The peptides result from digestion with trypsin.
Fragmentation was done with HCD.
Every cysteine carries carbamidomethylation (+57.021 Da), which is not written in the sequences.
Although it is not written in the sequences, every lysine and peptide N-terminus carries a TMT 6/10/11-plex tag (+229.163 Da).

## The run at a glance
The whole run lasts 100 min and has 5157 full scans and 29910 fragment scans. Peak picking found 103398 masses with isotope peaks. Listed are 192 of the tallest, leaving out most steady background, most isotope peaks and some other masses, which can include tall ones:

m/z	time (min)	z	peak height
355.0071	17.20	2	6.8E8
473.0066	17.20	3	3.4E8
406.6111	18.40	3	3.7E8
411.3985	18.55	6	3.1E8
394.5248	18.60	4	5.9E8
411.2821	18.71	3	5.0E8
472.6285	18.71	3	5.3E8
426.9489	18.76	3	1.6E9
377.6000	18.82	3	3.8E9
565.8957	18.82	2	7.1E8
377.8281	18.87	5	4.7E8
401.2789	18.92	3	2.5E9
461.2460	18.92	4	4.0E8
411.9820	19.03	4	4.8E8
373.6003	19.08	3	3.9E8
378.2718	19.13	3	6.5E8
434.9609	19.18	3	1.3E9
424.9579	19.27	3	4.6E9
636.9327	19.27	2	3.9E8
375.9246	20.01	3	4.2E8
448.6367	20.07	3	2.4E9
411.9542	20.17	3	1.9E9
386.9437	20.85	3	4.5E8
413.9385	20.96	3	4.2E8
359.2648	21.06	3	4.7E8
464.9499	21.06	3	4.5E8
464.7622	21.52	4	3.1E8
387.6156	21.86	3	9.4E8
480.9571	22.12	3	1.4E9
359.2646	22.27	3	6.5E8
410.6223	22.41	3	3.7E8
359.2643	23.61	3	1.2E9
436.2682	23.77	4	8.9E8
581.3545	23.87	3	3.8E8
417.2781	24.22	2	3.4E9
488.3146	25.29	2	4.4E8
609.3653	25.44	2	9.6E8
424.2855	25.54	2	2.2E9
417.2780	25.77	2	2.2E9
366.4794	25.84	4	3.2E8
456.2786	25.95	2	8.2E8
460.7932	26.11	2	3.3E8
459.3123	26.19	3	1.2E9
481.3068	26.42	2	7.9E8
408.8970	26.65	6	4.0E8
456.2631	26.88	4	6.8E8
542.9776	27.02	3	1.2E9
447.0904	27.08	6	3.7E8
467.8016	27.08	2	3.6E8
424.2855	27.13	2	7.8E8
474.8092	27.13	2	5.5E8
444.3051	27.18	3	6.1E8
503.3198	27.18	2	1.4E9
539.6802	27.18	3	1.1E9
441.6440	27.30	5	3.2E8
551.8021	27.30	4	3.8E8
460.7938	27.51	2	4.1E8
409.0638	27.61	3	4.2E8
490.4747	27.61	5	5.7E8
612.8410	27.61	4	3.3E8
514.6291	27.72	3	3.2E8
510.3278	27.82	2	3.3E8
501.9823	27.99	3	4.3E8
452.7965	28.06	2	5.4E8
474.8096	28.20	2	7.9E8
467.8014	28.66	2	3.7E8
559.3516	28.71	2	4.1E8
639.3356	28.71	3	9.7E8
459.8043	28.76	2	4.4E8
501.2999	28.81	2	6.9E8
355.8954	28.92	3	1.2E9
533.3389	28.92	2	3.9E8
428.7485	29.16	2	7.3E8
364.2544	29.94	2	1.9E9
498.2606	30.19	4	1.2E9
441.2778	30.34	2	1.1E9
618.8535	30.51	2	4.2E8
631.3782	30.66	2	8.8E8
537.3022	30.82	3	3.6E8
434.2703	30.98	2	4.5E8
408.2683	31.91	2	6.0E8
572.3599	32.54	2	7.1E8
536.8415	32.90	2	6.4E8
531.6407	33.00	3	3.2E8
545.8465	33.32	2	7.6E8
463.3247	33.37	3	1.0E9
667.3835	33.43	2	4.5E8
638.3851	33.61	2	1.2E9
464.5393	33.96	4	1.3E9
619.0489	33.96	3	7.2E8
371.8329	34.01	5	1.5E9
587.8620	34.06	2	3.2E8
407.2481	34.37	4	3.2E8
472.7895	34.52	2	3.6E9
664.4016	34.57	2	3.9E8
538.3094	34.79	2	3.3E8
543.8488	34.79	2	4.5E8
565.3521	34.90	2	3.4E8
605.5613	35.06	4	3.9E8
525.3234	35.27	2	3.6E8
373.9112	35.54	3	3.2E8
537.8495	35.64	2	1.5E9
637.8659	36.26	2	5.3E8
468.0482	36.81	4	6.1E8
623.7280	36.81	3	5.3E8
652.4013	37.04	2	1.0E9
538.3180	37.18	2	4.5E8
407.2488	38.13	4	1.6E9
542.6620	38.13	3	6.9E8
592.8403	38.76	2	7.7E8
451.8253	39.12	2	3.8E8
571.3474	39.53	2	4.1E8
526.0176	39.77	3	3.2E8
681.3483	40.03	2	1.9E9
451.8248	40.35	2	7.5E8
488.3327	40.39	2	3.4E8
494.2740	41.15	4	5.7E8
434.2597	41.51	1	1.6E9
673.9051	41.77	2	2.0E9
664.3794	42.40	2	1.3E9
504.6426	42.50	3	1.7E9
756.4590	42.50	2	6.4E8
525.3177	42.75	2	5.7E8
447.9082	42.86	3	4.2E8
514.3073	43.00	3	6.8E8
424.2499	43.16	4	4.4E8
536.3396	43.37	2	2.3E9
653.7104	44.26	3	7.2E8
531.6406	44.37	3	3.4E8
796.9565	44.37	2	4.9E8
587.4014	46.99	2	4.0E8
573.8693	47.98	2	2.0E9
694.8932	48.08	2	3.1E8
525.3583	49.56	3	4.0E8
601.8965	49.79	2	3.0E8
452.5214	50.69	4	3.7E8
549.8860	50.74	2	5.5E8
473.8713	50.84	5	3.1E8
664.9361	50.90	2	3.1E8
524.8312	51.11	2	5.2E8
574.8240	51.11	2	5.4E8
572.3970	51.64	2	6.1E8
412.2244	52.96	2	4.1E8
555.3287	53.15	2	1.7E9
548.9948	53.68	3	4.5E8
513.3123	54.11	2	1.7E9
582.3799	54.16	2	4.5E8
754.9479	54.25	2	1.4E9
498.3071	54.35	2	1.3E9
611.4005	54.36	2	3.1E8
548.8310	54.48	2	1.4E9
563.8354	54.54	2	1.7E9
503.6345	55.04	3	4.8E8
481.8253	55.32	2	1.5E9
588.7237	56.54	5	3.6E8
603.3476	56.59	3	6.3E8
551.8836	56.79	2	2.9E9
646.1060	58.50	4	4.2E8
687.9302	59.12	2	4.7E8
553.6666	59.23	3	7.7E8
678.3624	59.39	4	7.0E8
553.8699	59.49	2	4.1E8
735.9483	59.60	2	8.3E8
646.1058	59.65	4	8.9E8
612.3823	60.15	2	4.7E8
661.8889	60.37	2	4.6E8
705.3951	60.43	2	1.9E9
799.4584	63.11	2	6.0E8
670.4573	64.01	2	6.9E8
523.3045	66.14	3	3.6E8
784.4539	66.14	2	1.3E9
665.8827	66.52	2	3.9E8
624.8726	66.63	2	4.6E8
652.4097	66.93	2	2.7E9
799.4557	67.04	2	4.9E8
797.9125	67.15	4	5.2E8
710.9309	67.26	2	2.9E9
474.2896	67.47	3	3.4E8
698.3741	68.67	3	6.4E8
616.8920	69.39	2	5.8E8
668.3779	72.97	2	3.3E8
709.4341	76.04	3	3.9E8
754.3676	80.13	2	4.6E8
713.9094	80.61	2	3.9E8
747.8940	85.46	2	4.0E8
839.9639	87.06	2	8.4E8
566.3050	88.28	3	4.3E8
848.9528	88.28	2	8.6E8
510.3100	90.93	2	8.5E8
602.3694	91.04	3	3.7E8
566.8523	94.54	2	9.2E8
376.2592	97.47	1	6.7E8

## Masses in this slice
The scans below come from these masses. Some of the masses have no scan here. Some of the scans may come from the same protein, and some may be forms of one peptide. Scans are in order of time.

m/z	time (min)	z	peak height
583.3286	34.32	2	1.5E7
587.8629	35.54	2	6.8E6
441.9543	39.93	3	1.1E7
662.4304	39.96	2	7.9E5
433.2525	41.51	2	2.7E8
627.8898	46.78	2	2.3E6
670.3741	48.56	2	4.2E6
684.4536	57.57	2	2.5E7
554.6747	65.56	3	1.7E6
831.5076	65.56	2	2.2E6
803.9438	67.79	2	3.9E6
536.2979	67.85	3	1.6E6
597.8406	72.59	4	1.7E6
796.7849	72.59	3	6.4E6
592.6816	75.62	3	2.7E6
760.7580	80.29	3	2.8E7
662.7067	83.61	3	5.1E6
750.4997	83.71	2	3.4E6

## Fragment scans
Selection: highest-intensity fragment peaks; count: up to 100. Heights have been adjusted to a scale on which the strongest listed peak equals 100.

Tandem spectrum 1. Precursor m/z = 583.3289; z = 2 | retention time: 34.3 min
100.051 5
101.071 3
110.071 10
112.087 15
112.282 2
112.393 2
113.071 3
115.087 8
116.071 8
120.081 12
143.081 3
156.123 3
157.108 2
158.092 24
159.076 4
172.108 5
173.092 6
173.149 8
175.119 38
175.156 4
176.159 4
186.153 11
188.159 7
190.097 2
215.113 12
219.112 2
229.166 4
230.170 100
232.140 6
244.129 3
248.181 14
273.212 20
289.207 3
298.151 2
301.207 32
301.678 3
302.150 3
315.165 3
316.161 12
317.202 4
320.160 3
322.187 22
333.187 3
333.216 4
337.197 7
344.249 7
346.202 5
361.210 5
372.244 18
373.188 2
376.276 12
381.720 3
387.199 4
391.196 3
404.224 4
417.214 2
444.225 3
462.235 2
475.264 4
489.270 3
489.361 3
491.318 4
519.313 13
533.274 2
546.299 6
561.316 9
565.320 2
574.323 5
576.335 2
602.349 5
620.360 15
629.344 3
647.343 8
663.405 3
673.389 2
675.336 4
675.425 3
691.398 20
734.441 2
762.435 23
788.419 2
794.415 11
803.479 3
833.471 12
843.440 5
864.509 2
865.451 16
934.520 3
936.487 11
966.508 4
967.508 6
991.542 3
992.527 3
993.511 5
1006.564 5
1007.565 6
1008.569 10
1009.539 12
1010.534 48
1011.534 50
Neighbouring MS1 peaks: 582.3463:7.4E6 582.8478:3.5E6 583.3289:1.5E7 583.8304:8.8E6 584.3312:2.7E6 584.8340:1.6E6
Top candidate: AAFTAAATGR - 0.99
Fragment assignments:
112.087 → Imm-R-NH3
120.081 → Imm-F
157.108 → y1-H2O
158.092 → y1-NH3
175.119 → y1
215.113 → y2-NH3
230.170 → cleaved tag
232.140 → y2
244.129 → int TAA
273.212 → a1
301.207 → b1
302.150 → int AFT-H2O
315.165 → int TAAA
316.161 → y3-NH3
320.160 → int AFT
333.187 → y3
344.249 → a2
372.244 → b2
387.199 → y4-NH3
391.196 → int AFTA
404.224 → y4
475.264 → y5
491.318 → a3
519.313 → b3
546.299 → y6
574.323 → prec-H2O++
602.349 → b4-H2O
620.360 → b4
647.343 → y7
663.405 → a5
673.389 → b5-H2O
691.398 → b5
734.441 → a6
762.435 → b6
794.415 → y8
833.471 → b7
865.451 → y9
934.520 → b8
991.542 → b9

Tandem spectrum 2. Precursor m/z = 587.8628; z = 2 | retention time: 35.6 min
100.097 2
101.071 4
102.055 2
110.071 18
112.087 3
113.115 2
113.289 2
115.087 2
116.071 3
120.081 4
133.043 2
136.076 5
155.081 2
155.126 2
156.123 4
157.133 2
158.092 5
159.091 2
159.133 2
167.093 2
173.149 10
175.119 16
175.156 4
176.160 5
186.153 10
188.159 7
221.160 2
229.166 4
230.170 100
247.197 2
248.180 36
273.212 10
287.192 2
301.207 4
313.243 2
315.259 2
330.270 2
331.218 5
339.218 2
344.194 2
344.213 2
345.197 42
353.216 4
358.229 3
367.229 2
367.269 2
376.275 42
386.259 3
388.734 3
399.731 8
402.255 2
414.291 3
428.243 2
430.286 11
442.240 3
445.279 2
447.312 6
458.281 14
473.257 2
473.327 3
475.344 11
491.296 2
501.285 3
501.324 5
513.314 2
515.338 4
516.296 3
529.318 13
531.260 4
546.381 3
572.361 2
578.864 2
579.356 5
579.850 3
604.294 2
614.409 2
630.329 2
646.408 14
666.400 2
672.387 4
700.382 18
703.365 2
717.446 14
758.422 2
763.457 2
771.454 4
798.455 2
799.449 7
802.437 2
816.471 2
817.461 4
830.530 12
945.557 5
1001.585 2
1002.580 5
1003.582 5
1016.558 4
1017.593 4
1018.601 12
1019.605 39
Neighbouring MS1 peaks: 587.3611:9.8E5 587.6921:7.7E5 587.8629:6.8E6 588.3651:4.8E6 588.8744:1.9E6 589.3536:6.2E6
Top candidate: DLAGNVK - 0.30 / anything else - 0.70
Fragment assignments:
230.170 → cleaved tag
345.197 → b1
376.275 → y1
430.286 → a2
458.281 → b2
475.344 → y2
501.324 → a3
529.318 → b3
572.361 → y3-NH3
578.864 → prec-H2O++
579.356 → prec-NH3++
646.408 → y4
672.387 → a5
700.382 → b5
717.446 → y5
771.454 → a6
799.449 → b6
830.530 → y6

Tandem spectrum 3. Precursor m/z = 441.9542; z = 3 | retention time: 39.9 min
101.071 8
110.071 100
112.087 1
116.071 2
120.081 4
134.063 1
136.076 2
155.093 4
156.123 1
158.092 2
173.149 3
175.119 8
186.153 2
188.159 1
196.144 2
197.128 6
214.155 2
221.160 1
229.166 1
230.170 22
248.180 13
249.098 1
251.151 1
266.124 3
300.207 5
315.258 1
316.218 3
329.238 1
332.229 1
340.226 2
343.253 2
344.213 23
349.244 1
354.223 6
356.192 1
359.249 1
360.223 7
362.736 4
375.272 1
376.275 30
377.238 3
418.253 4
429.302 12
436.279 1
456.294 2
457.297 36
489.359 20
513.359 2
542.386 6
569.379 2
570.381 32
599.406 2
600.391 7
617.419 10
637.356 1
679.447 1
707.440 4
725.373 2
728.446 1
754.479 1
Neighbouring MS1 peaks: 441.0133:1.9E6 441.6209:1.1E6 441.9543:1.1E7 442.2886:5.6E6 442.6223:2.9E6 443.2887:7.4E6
Top candidate: NLLHQIK - 0.90
Fragment assignments:
101.071 → Imm-Q
110.071 → Imm-H
230.170 → cleaved tag
251.151 → int LH
266.124 → int HQ
316.218 → a1
344.213 → b1
354.223 → b4++
359.249 → y1-NH3
376.275 → y1
418.253 → b5++
429.302 → a2
436.279 → prec-NH3+++
457.297 → b2
489.359 → y2
542.386 → a3
570.381 → b3
599.406 → y3-H2O
600.391 → y3-NH3
617.419 → y3
679.447 → a4
707.440 → b4
754.479 → y4

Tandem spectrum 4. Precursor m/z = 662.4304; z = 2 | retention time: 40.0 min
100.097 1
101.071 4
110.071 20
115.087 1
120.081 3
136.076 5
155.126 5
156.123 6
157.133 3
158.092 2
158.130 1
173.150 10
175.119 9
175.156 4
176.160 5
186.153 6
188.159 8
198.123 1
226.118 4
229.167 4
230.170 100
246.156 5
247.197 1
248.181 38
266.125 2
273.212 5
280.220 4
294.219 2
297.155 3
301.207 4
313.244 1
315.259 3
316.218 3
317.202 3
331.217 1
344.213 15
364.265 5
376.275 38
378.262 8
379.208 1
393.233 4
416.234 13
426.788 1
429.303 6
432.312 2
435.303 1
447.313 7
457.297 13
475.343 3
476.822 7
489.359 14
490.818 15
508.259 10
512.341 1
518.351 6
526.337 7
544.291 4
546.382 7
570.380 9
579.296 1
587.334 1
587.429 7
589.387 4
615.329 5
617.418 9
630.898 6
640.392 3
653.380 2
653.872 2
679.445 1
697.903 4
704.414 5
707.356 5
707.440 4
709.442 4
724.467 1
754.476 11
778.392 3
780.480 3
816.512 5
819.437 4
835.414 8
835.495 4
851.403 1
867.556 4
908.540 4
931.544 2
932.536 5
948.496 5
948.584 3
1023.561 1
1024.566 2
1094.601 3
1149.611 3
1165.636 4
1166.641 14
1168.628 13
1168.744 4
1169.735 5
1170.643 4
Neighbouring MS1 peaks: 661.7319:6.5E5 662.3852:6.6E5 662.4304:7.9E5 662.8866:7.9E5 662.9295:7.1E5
The same neutral mass as scan 3, at another charge and at about the same time. Recurring here: that scan's b1, b2, b3, b4, y1, y2, y3 and y4.
Top candidate: NLLHQIK - 0.80 / anything else - 0.20
Fragment assignments:
101.071 → Imm-Q
110.071 → Imm-H
230.170 → cleaved tag
316.218 → a1
344.213 → b1
376.275 → y1
379.208 → int LHQ
429.303 → a2
457.297 → b2
489.359 → y2
570.380 → b3
617.418 → y3
679.445 → a4
707.440 → b4
754.476 → y4
835.495 → b5
867.556 → y5
948.584 → b6
Likely interfering peptide: KPAPQALDDAAAK (3+, m/z 661.73): y2 447.313, y3 518.351, y4 589.387, y5 704.414, y6 819.437

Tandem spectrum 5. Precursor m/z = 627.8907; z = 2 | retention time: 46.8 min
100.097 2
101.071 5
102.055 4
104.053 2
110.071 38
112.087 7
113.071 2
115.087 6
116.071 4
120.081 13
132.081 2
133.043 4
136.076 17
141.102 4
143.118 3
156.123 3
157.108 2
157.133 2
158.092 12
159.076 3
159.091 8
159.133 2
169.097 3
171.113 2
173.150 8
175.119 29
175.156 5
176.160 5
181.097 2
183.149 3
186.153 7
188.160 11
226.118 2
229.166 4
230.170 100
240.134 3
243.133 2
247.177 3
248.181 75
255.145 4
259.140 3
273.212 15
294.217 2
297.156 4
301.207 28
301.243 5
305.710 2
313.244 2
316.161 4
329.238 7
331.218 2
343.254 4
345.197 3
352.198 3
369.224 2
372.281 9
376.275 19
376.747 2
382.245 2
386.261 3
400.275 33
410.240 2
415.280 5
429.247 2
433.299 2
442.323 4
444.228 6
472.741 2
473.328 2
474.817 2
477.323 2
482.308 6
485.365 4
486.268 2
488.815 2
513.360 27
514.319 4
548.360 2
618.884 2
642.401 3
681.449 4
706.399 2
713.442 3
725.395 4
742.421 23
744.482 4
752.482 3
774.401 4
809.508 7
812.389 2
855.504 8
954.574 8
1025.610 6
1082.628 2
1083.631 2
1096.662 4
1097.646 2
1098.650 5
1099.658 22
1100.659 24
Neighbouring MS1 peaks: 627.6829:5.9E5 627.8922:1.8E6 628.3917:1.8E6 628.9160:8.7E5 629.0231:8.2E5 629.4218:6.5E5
Top candidate: AVIPAAGLGTR - 0.90
Fragment assignments:
112.087 → Imm-R-NH3
157.108 → y1-H2O
158.092 → y1-NH3
175.119 → y1
230.170 → cleaved tag
240.134 → int PAA
259.140 → y2-NH3
273.212 → a1
297.156 → int PAAG
301.207 → b1
316.161 → y3-NH3
372.281 → a2
400.275 → b2
410.240 → int PAAGL
429.247 → y4-NH3
485.365 → a3
486.268 → y5-NH3
513.360 → b3
618.884 → prec-H2O++
681.449 → b5
725.395 → y8-NH3
742.421 → y8
752.482 → b6
809.508 → b7
855.504 → y9
954.574 → y10

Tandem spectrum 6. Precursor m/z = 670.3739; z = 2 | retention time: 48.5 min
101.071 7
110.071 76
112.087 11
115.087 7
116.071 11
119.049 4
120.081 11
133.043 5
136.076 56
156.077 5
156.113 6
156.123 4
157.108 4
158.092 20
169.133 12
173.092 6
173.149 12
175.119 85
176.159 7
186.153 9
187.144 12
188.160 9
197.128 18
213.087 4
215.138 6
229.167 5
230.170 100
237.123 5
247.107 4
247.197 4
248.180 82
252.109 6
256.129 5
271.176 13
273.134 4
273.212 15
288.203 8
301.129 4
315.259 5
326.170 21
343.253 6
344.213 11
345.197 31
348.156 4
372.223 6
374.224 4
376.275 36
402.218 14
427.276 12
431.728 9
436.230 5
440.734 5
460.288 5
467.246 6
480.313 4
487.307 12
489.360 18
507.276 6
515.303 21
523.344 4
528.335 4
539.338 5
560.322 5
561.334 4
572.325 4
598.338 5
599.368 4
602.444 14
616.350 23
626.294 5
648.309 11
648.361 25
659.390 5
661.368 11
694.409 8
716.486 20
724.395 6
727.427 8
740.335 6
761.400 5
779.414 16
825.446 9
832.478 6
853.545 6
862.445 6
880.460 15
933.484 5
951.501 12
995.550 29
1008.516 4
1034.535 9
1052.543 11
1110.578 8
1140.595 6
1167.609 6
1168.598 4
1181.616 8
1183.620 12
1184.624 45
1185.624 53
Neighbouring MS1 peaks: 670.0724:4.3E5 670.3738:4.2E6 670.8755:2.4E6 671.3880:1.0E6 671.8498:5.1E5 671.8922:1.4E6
Top candidate: DGLTYTATLR - 0.99
Fragment assignments:
112.087 → Imm-R-NH3
136.076 → Imm-Y
157.108 → y1-H2O
158.092 → y1-NH3
175.119 → y1
230.170 → cleaved tag
271.176 → y2-NH3
288.203 → y2
345.197 → b1
372.223 → y3-NH3
374.224 → a2
402.218 → b2
460.288 → y4
487.307 → a3
515.303 → b3
561.334 → y5
598.338 → b4-H2O
616.350 → b4
661.368 → prec-H2O++
724.395 → y6
761.400 → b5-H2O
779.414 → b5
825.446 → y7
862.445 → b6-H2O
880.460 → b6
933.484 → b7-H2O
951.501 → b7
995.550 → y9
1034.535 → b8-H2O
1052.543 → b8

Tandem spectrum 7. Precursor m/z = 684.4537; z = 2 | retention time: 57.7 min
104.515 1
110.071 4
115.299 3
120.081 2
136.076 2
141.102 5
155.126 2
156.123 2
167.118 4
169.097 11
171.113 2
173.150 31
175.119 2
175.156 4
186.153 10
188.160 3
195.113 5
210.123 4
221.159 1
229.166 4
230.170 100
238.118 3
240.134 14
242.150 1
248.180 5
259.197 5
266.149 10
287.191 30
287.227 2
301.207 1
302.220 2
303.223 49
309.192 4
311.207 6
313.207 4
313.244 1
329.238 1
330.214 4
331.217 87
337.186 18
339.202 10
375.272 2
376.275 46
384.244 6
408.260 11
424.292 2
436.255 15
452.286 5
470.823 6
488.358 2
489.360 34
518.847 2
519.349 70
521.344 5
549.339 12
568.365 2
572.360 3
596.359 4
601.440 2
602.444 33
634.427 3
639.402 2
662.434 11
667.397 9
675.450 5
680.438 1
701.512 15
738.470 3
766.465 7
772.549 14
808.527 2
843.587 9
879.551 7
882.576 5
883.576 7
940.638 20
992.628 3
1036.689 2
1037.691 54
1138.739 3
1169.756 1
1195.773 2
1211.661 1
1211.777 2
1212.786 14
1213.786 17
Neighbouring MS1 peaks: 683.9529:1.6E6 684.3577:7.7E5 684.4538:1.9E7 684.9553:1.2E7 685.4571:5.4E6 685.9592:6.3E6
Top candidate: TPPAAVLLK - 0.99
Fragment assignments:
141.102 → int PA-CO
167.118 → int PP-CO
169.097 → int PA
171.113 → int AV
195.113 → int PP
230.170 → cleaved tag
240.134 → int PAA
242.150 → int AAV
266.149 → int PPA
303.223 → a1
331.217 → b1
337.186 → int PPAA
339.202 → int PAAV
376.275 → y1
436.255 → int PPAAV
452.286 → int PAAVL
470.823 → y7++
489.360 → y2
519.349 → y8++
549.339 → int PPAAVL
568.365 → a4
596.359 → b4
602.444 → y3
639.402 → a5
667.397 → b5
675.450 → prec-H2O++
701.512 → y4
738.470 → a6
766.465 → b6
772.549 → y5
843.587 → y6
879.551 → b7
940.638 → y7
992.628 → b8
1037.691 → y8

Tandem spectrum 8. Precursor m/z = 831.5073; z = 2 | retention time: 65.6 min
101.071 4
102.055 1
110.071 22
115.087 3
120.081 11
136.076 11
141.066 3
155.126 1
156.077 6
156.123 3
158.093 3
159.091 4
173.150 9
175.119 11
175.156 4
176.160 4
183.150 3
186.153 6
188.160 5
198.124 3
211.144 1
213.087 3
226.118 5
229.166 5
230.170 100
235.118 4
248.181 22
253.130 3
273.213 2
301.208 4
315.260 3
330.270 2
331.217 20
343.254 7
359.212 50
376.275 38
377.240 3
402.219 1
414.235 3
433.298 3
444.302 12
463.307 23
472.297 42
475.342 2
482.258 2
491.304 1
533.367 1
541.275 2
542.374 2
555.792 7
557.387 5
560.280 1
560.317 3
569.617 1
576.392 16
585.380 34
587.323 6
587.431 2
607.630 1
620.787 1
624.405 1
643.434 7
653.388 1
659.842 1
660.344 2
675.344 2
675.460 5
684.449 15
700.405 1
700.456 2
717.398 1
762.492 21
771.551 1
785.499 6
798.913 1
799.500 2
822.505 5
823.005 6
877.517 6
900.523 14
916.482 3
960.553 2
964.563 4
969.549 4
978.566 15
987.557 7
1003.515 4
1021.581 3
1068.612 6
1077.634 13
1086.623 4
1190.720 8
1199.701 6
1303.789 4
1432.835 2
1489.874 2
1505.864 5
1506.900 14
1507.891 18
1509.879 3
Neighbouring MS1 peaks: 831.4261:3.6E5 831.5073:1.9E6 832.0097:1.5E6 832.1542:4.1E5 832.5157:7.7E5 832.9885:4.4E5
Top candidate: EIIVTDSVLSK - 0.99
Fragment assignments:
102.055 → Imm-E
230.170 → cleaved tag
331.217 → a1
359.212 → b1
376.275 → y1
444.302 → a2
463.307 → y2
472.297 → b2
557.387 → a3
576.392 → y3
585.380 → b3
675.460 → y4
684.449 → b4
762.492 → y5
785.499 → b5
822.505 → prec-H2O++
823.005 → prec-H2O++ iso1
877.517 → y6
900.523 → b6
960.553 → y7-H2O
969.549 → b7-H2O
978.566 → y7
987.557 → b7
1068.612 → b8-H2O
1077.634 → y8
1086.623 → b8
1190.720 → y9
1199.701 → b9

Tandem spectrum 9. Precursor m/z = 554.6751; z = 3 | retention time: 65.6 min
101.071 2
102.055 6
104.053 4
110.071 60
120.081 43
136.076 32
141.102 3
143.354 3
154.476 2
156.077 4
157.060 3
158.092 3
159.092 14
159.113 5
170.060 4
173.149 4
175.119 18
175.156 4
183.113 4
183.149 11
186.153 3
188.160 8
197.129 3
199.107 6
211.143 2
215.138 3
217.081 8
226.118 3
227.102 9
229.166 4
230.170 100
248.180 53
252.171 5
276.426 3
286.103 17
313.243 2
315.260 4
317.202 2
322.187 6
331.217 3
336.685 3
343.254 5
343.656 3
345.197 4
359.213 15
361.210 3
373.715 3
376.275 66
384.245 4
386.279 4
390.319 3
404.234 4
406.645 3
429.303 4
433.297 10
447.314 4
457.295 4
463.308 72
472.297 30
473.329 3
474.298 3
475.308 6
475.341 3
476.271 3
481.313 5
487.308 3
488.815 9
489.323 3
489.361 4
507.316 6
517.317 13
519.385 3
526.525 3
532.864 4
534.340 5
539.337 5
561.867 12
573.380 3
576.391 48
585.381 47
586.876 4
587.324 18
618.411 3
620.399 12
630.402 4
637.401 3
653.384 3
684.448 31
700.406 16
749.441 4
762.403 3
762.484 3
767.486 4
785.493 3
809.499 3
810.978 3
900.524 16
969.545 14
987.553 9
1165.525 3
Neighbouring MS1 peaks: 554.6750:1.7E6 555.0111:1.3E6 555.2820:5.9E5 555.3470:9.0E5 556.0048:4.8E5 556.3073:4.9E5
The same neutral mass as scan 8, in a different charge state and at about the same time. Recurring here: scan 8's b3, b4, b5, b6, b7, y1, y2 and y3.
Top candidate: EIIVTDSVLSK - 0.99
Fragment assignments:
102.055 → Imm-E
230.170 → cleaved tag
331.217 → a1
359.213 → b1
376.275 → y1
463.308 → y2
472.297 → b2
576.391 → y3
585.381 → b3
684.448 → b4
767.486 → b5-H2O
785.493 → b5
900.524 → b6
969.545 → b7-H2O
987.553 → b7

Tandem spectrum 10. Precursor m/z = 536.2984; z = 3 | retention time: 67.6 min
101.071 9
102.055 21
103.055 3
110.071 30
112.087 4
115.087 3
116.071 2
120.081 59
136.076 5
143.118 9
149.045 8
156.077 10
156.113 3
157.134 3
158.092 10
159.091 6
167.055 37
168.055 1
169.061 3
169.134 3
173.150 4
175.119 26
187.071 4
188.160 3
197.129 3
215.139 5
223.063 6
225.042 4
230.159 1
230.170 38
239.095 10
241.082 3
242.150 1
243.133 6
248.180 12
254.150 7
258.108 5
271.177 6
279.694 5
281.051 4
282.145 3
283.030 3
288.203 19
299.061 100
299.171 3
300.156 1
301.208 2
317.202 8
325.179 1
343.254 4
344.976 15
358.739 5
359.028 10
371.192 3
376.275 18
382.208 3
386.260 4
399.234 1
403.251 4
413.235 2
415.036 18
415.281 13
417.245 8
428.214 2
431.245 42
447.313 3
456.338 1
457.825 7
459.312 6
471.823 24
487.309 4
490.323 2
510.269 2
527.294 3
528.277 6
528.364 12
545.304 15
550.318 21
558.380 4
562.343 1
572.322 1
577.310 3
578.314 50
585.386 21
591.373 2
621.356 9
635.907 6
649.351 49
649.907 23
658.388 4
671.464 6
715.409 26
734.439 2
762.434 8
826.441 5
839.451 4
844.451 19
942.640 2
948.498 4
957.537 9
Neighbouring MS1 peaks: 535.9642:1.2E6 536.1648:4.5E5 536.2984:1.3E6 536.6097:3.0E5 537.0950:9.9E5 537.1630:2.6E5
Top candidate: SNFAIEGIQELR isolated at M+1 - 0.99
Fragment assignments:
101.071 → Imm-Q
102.055 → Imm-E
112.087 → Imm-R-NH3
120.081 → Imm-F
158.092 → y1-NH3
175.119 → y1
230.170 → cleaved tag
271.177 → y2-NH3
282.145 → int IEG-H2O
288.203 → y2
299.171 → int GIQ
300.156 → int IEG
317.202 → b1
371.192 → int IQE
399.234 → y3-H2O
403.251 → a2
413.235 → b2-H2O
417.245 → y3
428.214 → int EGIQ
431.245 → b2
527.294 → y4-H2O
528.277 → y4-NH3
545.304 → y4
550.318 → a3
578.314 → b3
621.356 → a4
649.351 → b4
658.388 → y5
715.409 → y6
734.439 → a5
762.434 → b5
826.441 → y7-H2O
844.451 → y7
948.498 → b7
957.537 → y8

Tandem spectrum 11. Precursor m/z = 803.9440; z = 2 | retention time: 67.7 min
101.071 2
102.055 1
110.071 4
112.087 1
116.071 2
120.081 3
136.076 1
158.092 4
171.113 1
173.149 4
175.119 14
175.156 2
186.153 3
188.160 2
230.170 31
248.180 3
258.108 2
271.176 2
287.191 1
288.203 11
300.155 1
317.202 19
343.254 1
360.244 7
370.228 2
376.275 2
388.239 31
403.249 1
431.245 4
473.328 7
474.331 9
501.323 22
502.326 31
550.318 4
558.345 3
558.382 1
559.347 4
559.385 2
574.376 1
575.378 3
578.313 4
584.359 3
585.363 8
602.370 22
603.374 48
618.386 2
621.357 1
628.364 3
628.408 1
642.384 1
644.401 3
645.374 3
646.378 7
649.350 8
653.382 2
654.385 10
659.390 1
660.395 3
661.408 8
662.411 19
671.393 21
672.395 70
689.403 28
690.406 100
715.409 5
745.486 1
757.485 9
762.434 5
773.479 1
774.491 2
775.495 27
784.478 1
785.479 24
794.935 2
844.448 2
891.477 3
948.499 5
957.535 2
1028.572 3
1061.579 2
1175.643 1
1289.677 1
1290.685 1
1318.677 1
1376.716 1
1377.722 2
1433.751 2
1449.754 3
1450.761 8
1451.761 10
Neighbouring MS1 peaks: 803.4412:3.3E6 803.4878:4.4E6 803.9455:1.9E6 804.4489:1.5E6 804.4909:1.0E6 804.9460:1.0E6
Top candidate: SNFAIEGIQELR isolated at M+1 - 0.90
Fragment assignments:
101.071 → Imm-Q
102.055 → Imm-E
112.087 → Imm-R-NH3
120.081 → Imm-F
158.092 → y1-NH3
175.119 → y1
230.170 → cleaved tag
271.176 → y2-NH3
288.203 → y2
317.202 → b1
403.249 → a2
431.245 → b2
550.318 → a3
578.313 → b3
621.357 → a4
649.350 → b4
715.409 → y6
762.434 → b5
794.935 → prec-NH3++
844.448 → y7
891.477 → b6
948.499 → b7
957.535 → y8
1028.572 → y9
1061.579 → b8
1175.643 → y10
1289.677 → y11
1290.685 → a10
1318.677 → b10

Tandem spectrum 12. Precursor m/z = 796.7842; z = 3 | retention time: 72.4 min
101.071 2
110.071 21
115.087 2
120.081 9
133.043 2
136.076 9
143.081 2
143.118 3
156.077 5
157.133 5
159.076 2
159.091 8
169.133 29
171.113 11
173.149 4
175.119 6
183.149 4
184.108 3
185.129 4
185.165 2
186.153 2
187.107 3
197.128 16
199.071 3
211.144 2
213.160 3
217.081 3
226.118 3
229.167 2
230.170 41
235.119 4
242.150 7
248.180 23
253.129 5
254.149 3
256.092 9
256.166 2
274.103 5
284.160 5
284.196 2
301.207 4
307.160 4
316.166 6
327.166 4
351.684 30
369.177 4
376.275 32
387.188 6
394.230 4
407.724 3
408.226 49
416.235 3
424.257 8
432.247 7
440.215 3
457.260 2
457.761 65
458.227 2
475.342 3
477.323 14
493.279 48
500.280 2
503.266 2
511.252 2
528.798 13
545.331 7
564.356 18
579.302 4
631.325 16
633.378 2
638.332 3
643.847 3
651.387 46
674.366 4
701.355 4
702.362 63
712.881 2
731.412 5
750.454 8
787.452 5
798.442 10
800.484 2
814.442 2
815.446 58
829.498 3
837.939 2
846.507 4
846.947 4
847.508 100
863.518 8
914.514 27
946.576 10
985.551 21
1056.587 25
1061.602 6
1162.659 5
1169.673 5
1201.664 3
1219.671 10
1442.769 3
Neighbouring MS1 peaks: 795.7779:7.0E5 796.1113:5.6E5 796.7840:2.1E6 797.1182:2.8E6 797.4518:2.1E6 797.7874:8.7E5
Top candidate: GESQAIVAALGTDVPVSSTK - 0.99
Fragment assignments:
101.071 → Imm-Q
115.087 → int AA-CO
143.081 → int AA
143.118 → int VA-CO
157.133 → int AI-CO
159.076 → int GT
169.133 → int VP-CO
171.113 → int VA
185.129 → int AI
185.165 → int IV-CO
187.107 → int VS
197.128 → int VP
199.071 → int ES-H2O
213.160 → int IV
217.081 → int ES
230.170 → cleaved tag
242.150 → int VAA
256.092 → int GTD-H2O
256.166 → int AAL
274.103 → int GTD
284.160 → int PVS
284.196 → int AIV
376.275 → y1
387.188 → int LGTD
416.235 → b2
424.257 → y6++
477.323 → y2
503.266 → b3
564.356 → y3
631.325 → b4
633.378 → y4-H2O
651.387 → y4
674.366 → a5
702.362 → b5
750.454 → y5
787.452 → y14++
815.446 → b6
829.498 → y6-H2O
847.508 → y6
914.514 → b7
946.576 → y7
985.551 → b8
1056.587 → b9
1061.602 → y8
1162.659 → y9
1169.673 → b10
1201.664 → y10-H2O
1219.671 → y10
1442.769 → b13

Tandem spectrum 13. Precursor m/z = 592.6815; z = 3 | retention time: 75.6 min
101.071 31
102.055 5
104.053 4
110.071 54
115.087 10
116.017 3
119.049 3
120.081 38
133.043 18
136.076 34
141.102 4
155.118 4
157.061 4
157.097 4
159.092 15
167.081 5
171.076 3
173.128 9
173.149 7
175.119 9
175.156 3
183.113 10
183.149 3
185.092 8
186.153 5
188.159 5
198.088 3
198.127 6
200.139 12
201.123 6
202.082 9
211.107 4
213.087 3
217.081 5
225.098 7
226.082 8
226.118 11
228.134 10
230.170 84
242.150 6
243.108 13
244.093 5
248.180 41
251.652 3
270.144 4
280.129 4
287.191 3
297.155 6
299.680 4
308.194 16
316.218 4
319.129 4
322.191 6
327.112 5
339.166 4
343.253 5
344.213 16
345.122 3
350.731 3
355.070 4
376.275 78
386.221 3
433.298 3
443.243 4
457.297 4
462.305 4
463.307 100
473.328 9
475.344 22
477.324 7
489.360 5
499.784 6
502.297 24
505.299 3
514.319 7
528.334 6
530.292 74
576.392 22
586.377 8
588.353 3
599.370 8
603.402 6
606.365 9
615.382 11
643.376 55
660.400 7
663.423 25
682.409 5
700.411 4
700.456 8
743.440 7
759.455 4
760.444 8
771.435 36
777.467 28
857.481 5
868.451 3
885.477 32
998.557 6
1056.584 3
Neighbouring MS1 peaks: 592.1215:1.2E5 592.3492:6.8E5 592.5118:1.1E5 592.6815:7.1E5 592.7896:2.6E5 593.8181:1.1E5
Top candidate: GGWLQNLNSLSK isolated at M+1 - 0.99
Fragment assignments:
101.071 → Imm-Q
159.092 → Imm-W
173.128 → int SL-CO
183.113 → int SL-H2O
200.139 → int NL-CO
201.123 → int SL
202.082 → int NS
228.134 → int NL
230.170 → cleaved tag
242.150 → int LQ
243.108 → int QN
287.191 → b1
316.218 → a2
344.213 → b2
376.275 → y1
463.307 → y2
502.297 → a3
530.292 → b3
576.392 → y3
615.382 → a4
643.376 → b4
663.423 → y4
743.440 → a5
759.455 → y5-H2O
760.444 → y5-NH3
771.435 → b5
777.467 → y5
857.481 → a6
868.451 → b6-NH3
885.477 → b6
998.557 → b7

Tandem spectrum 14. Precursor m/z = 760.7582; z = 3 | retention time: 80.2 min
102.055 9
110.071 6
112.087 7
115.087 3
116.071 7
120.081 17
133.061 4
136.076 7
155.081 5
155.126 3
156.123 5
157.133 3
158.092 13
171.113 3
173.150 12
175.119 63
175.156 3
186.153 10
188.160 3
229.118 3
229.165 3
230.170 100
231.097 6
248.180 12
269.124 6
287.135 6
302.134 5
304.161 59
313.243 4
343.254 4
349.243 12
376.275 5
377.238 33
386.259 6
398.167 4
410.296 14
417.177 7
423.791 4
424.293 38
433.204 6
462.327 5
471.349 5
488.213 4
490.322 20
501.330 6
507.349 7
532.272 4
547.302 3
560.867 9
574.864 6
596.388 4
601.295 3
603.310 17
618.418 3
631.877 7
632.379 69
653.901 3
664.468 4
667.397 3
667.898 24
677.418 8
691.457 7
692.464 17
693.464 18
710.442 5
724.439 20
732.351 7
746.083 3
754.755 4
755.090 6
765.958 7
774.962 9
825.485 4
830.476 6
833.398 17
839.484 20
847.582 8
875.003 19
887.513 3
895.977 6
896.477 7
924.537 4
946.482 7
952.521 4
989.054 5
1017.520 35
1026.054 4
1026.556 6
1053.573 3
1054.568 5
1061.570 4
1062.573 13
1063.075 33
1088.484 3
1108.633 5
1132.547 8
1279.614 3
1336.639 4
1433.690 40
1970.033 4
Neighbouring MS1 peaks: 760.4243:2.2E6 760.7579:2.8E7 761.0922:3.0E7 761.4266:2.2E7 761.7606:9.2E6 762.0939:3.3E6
Top candidate: FLKPGFDAITEAVEER - 0.99
Fragment assignments:
102.055 → Imm-E
112.087 → Imm-R-NH3
120.081 → Imm-F
155.081 → int PG
158.092 → y1-NH3
171.113 → int AV
175.119 → y1
229.118 → int VE
230.170 → cleaved tag
231.097 → int TE
287.135 → y2-NH3
302.134 → int TEA
304.161 → y2
349.243 → a1
377.238 → b1
417.177 → int PGFD
424.293 → b3++
433.204 → y3
462.327 → a2
471.349 → int LK
488.213 → int PGFDA
490.322 → b2
501.330 → b5++
532.272 → y4
574.864 → b6++
601.295 → int PGFDAI
603.310 → y5
632.379 → b7++
667.898 → b8++
724.439 → b9++
732.351 → y6
754.755 → prec-H2O+++
755.090 → prec-NH3+++
765.958 → b10-H2O++
774.962 → b10++
830.476 → b11-H2O++
833.398 → y7
839.484 → b11++
847.582 → b3
875.003 → b12++
895.977 → y14++
896.477 → y14++ iso1
924.537 → b13++
946.482 → y8
952.521 → y15++
989.054 → b14++
1017.520 → y9
1053.573 → b15++
1132.547 → y10
1279.614 → y11
1336.639 → y12
1433.690 → y13

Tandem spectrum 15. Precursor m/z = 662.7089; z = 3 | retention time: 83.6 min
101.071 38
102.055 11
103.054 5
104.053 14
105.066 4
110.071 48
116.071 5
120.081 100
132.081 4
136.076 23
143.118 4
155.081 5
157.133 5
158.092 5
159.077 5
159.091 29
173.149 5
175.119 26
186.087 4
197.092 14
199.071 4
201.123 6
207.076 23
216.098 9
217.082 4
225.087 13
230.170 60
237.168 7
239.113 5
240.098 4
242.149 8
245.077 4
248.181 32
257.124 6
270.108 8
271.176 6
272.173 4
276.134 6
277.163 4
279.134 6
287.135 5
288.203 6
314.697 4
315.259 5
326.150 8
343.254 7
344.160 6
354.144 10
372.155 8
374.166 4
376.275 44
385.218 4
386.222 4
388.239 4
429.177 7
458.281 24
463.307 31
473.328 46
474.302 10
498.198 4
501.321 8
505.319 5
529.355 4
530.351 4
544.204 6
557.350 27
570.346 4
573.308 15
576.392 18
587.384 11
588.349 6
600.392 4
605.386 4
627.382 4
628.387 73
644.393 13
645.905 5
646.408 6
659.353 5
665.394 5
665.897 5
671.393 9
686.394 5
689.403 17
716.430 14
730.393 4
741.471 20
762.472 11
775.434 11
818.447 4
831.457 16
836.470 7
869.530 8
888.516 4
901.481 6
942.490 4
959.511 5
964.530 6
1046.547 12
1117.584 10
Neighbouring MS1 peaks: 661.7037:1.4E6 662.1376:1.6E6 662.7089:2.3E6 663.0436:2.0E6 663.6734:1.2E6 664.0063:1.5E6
Top candidate: LDVALQASQDELSVIR - 0.99
Fragment assignments:
101.071 → Imm-Q
102.055 → Imm-E
158.092 → y1-NH3
175.119 → y1
230.170 → cleaved tag
271.176 → y2-NH3
287.135 → int QAS
288.203 → y2
315.259 → a1
343.254 → b1
458.281 → b2
474.302 → y4
529.355 → a3
557.350 → b3
587.384 → y5
600.392 → a4
628.387 → b4
716.430 → y6
741.471 → b5
831.457 → y7
869.530 → b6
942.490 → y8-NH3
959.511 → y8
1046.547 → y9
1117.584 → y10

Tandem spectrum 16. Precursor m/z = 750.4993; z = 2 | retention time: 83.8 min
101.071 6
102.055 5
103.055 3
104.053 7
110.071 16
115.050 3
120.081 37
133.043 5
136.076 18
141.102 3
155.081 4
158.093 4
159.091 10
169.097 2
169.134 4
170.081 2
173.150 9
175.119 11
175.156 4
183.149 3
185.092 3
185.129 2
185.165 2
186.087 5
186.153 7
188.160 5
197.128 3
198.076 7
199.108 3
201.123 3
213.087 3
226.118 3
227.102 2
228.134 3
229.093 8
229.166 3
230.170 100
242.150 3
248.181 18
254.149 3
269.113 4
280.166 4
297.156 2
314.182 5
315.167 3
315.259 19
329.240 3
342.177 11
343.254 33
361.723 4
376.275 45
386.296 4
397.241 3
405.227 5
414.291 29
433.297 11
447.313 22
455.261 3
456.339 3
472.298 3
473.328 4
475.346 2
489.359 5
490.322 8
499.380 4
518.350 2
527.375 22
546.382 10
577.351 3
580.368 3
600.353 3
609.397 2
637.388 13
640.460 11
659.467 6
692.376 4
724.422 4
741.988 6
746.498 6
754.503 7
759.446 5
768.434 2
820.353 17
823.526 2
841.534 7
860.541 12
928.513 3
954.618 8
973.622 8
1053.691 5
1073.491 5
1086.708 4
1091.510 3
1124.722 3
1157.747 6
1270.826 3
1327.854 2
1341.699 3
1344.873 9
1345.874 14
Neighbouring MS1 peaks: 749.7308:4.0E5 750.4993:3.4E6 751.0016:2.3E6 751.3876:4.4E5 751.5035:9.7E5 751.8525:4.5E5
Top candidate: LALLNSLVAK - 0.99
Fragment assignments:
230.170 → cleaved tag
297.156 → int LNS-H2O
315.167 → int LNS
315.259 → a1
343.254 → b1
376.275 → y1
386.296 → a2
414.291 → b2
447.313 → y2
499.380 → a3
527.375 → b3
546.382 → y3
640.460 → b4
659.467 → y4
741.988 → prec-NH3++
746.498 → y5
754.503 → b5
823.526 → b6-H2O
841.534 → b6
860.541 → y6
954.618 → b7
973.622 → y7
1053.691 → b8
1086.708 → y8
1124.722 → b9
1157.747 → y9

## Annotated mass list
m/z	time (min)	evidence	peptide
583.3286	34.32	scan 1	AAFTAAATGR
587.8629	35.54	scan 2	DLAGNVK (only a guess)
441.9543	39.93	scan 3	NLLHQIK
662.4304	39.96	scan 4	NLLHQIK (uncertain)
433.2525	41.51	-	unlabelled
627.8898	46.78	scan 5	AVIPAAGLGTR
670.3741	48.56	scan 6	DGLTYTATLR
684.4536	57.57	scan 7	TPPAAVLLK
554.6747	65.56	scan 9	EIIVTDSVLSK
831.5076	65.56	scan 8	EIIVTDSVLSK
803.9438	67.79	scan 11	SNFAIEGIQELR isolated at M+1
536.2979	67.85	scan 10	SNFAIEGIQELR isolated at M+1
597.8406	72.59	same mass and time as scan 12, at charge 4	GESQAIVAALGTDVPVSSTK
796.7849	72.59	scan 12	GESQAIVAALGTDVPVSSTK
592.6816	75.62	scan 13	GGWLQNLNSLSK isolated at M+1
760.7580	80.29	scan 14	FLKPGFDAITEAVEER
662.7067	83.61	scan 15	LDVALQASQDELSVIR
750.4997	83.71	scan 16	LALLNSLVAK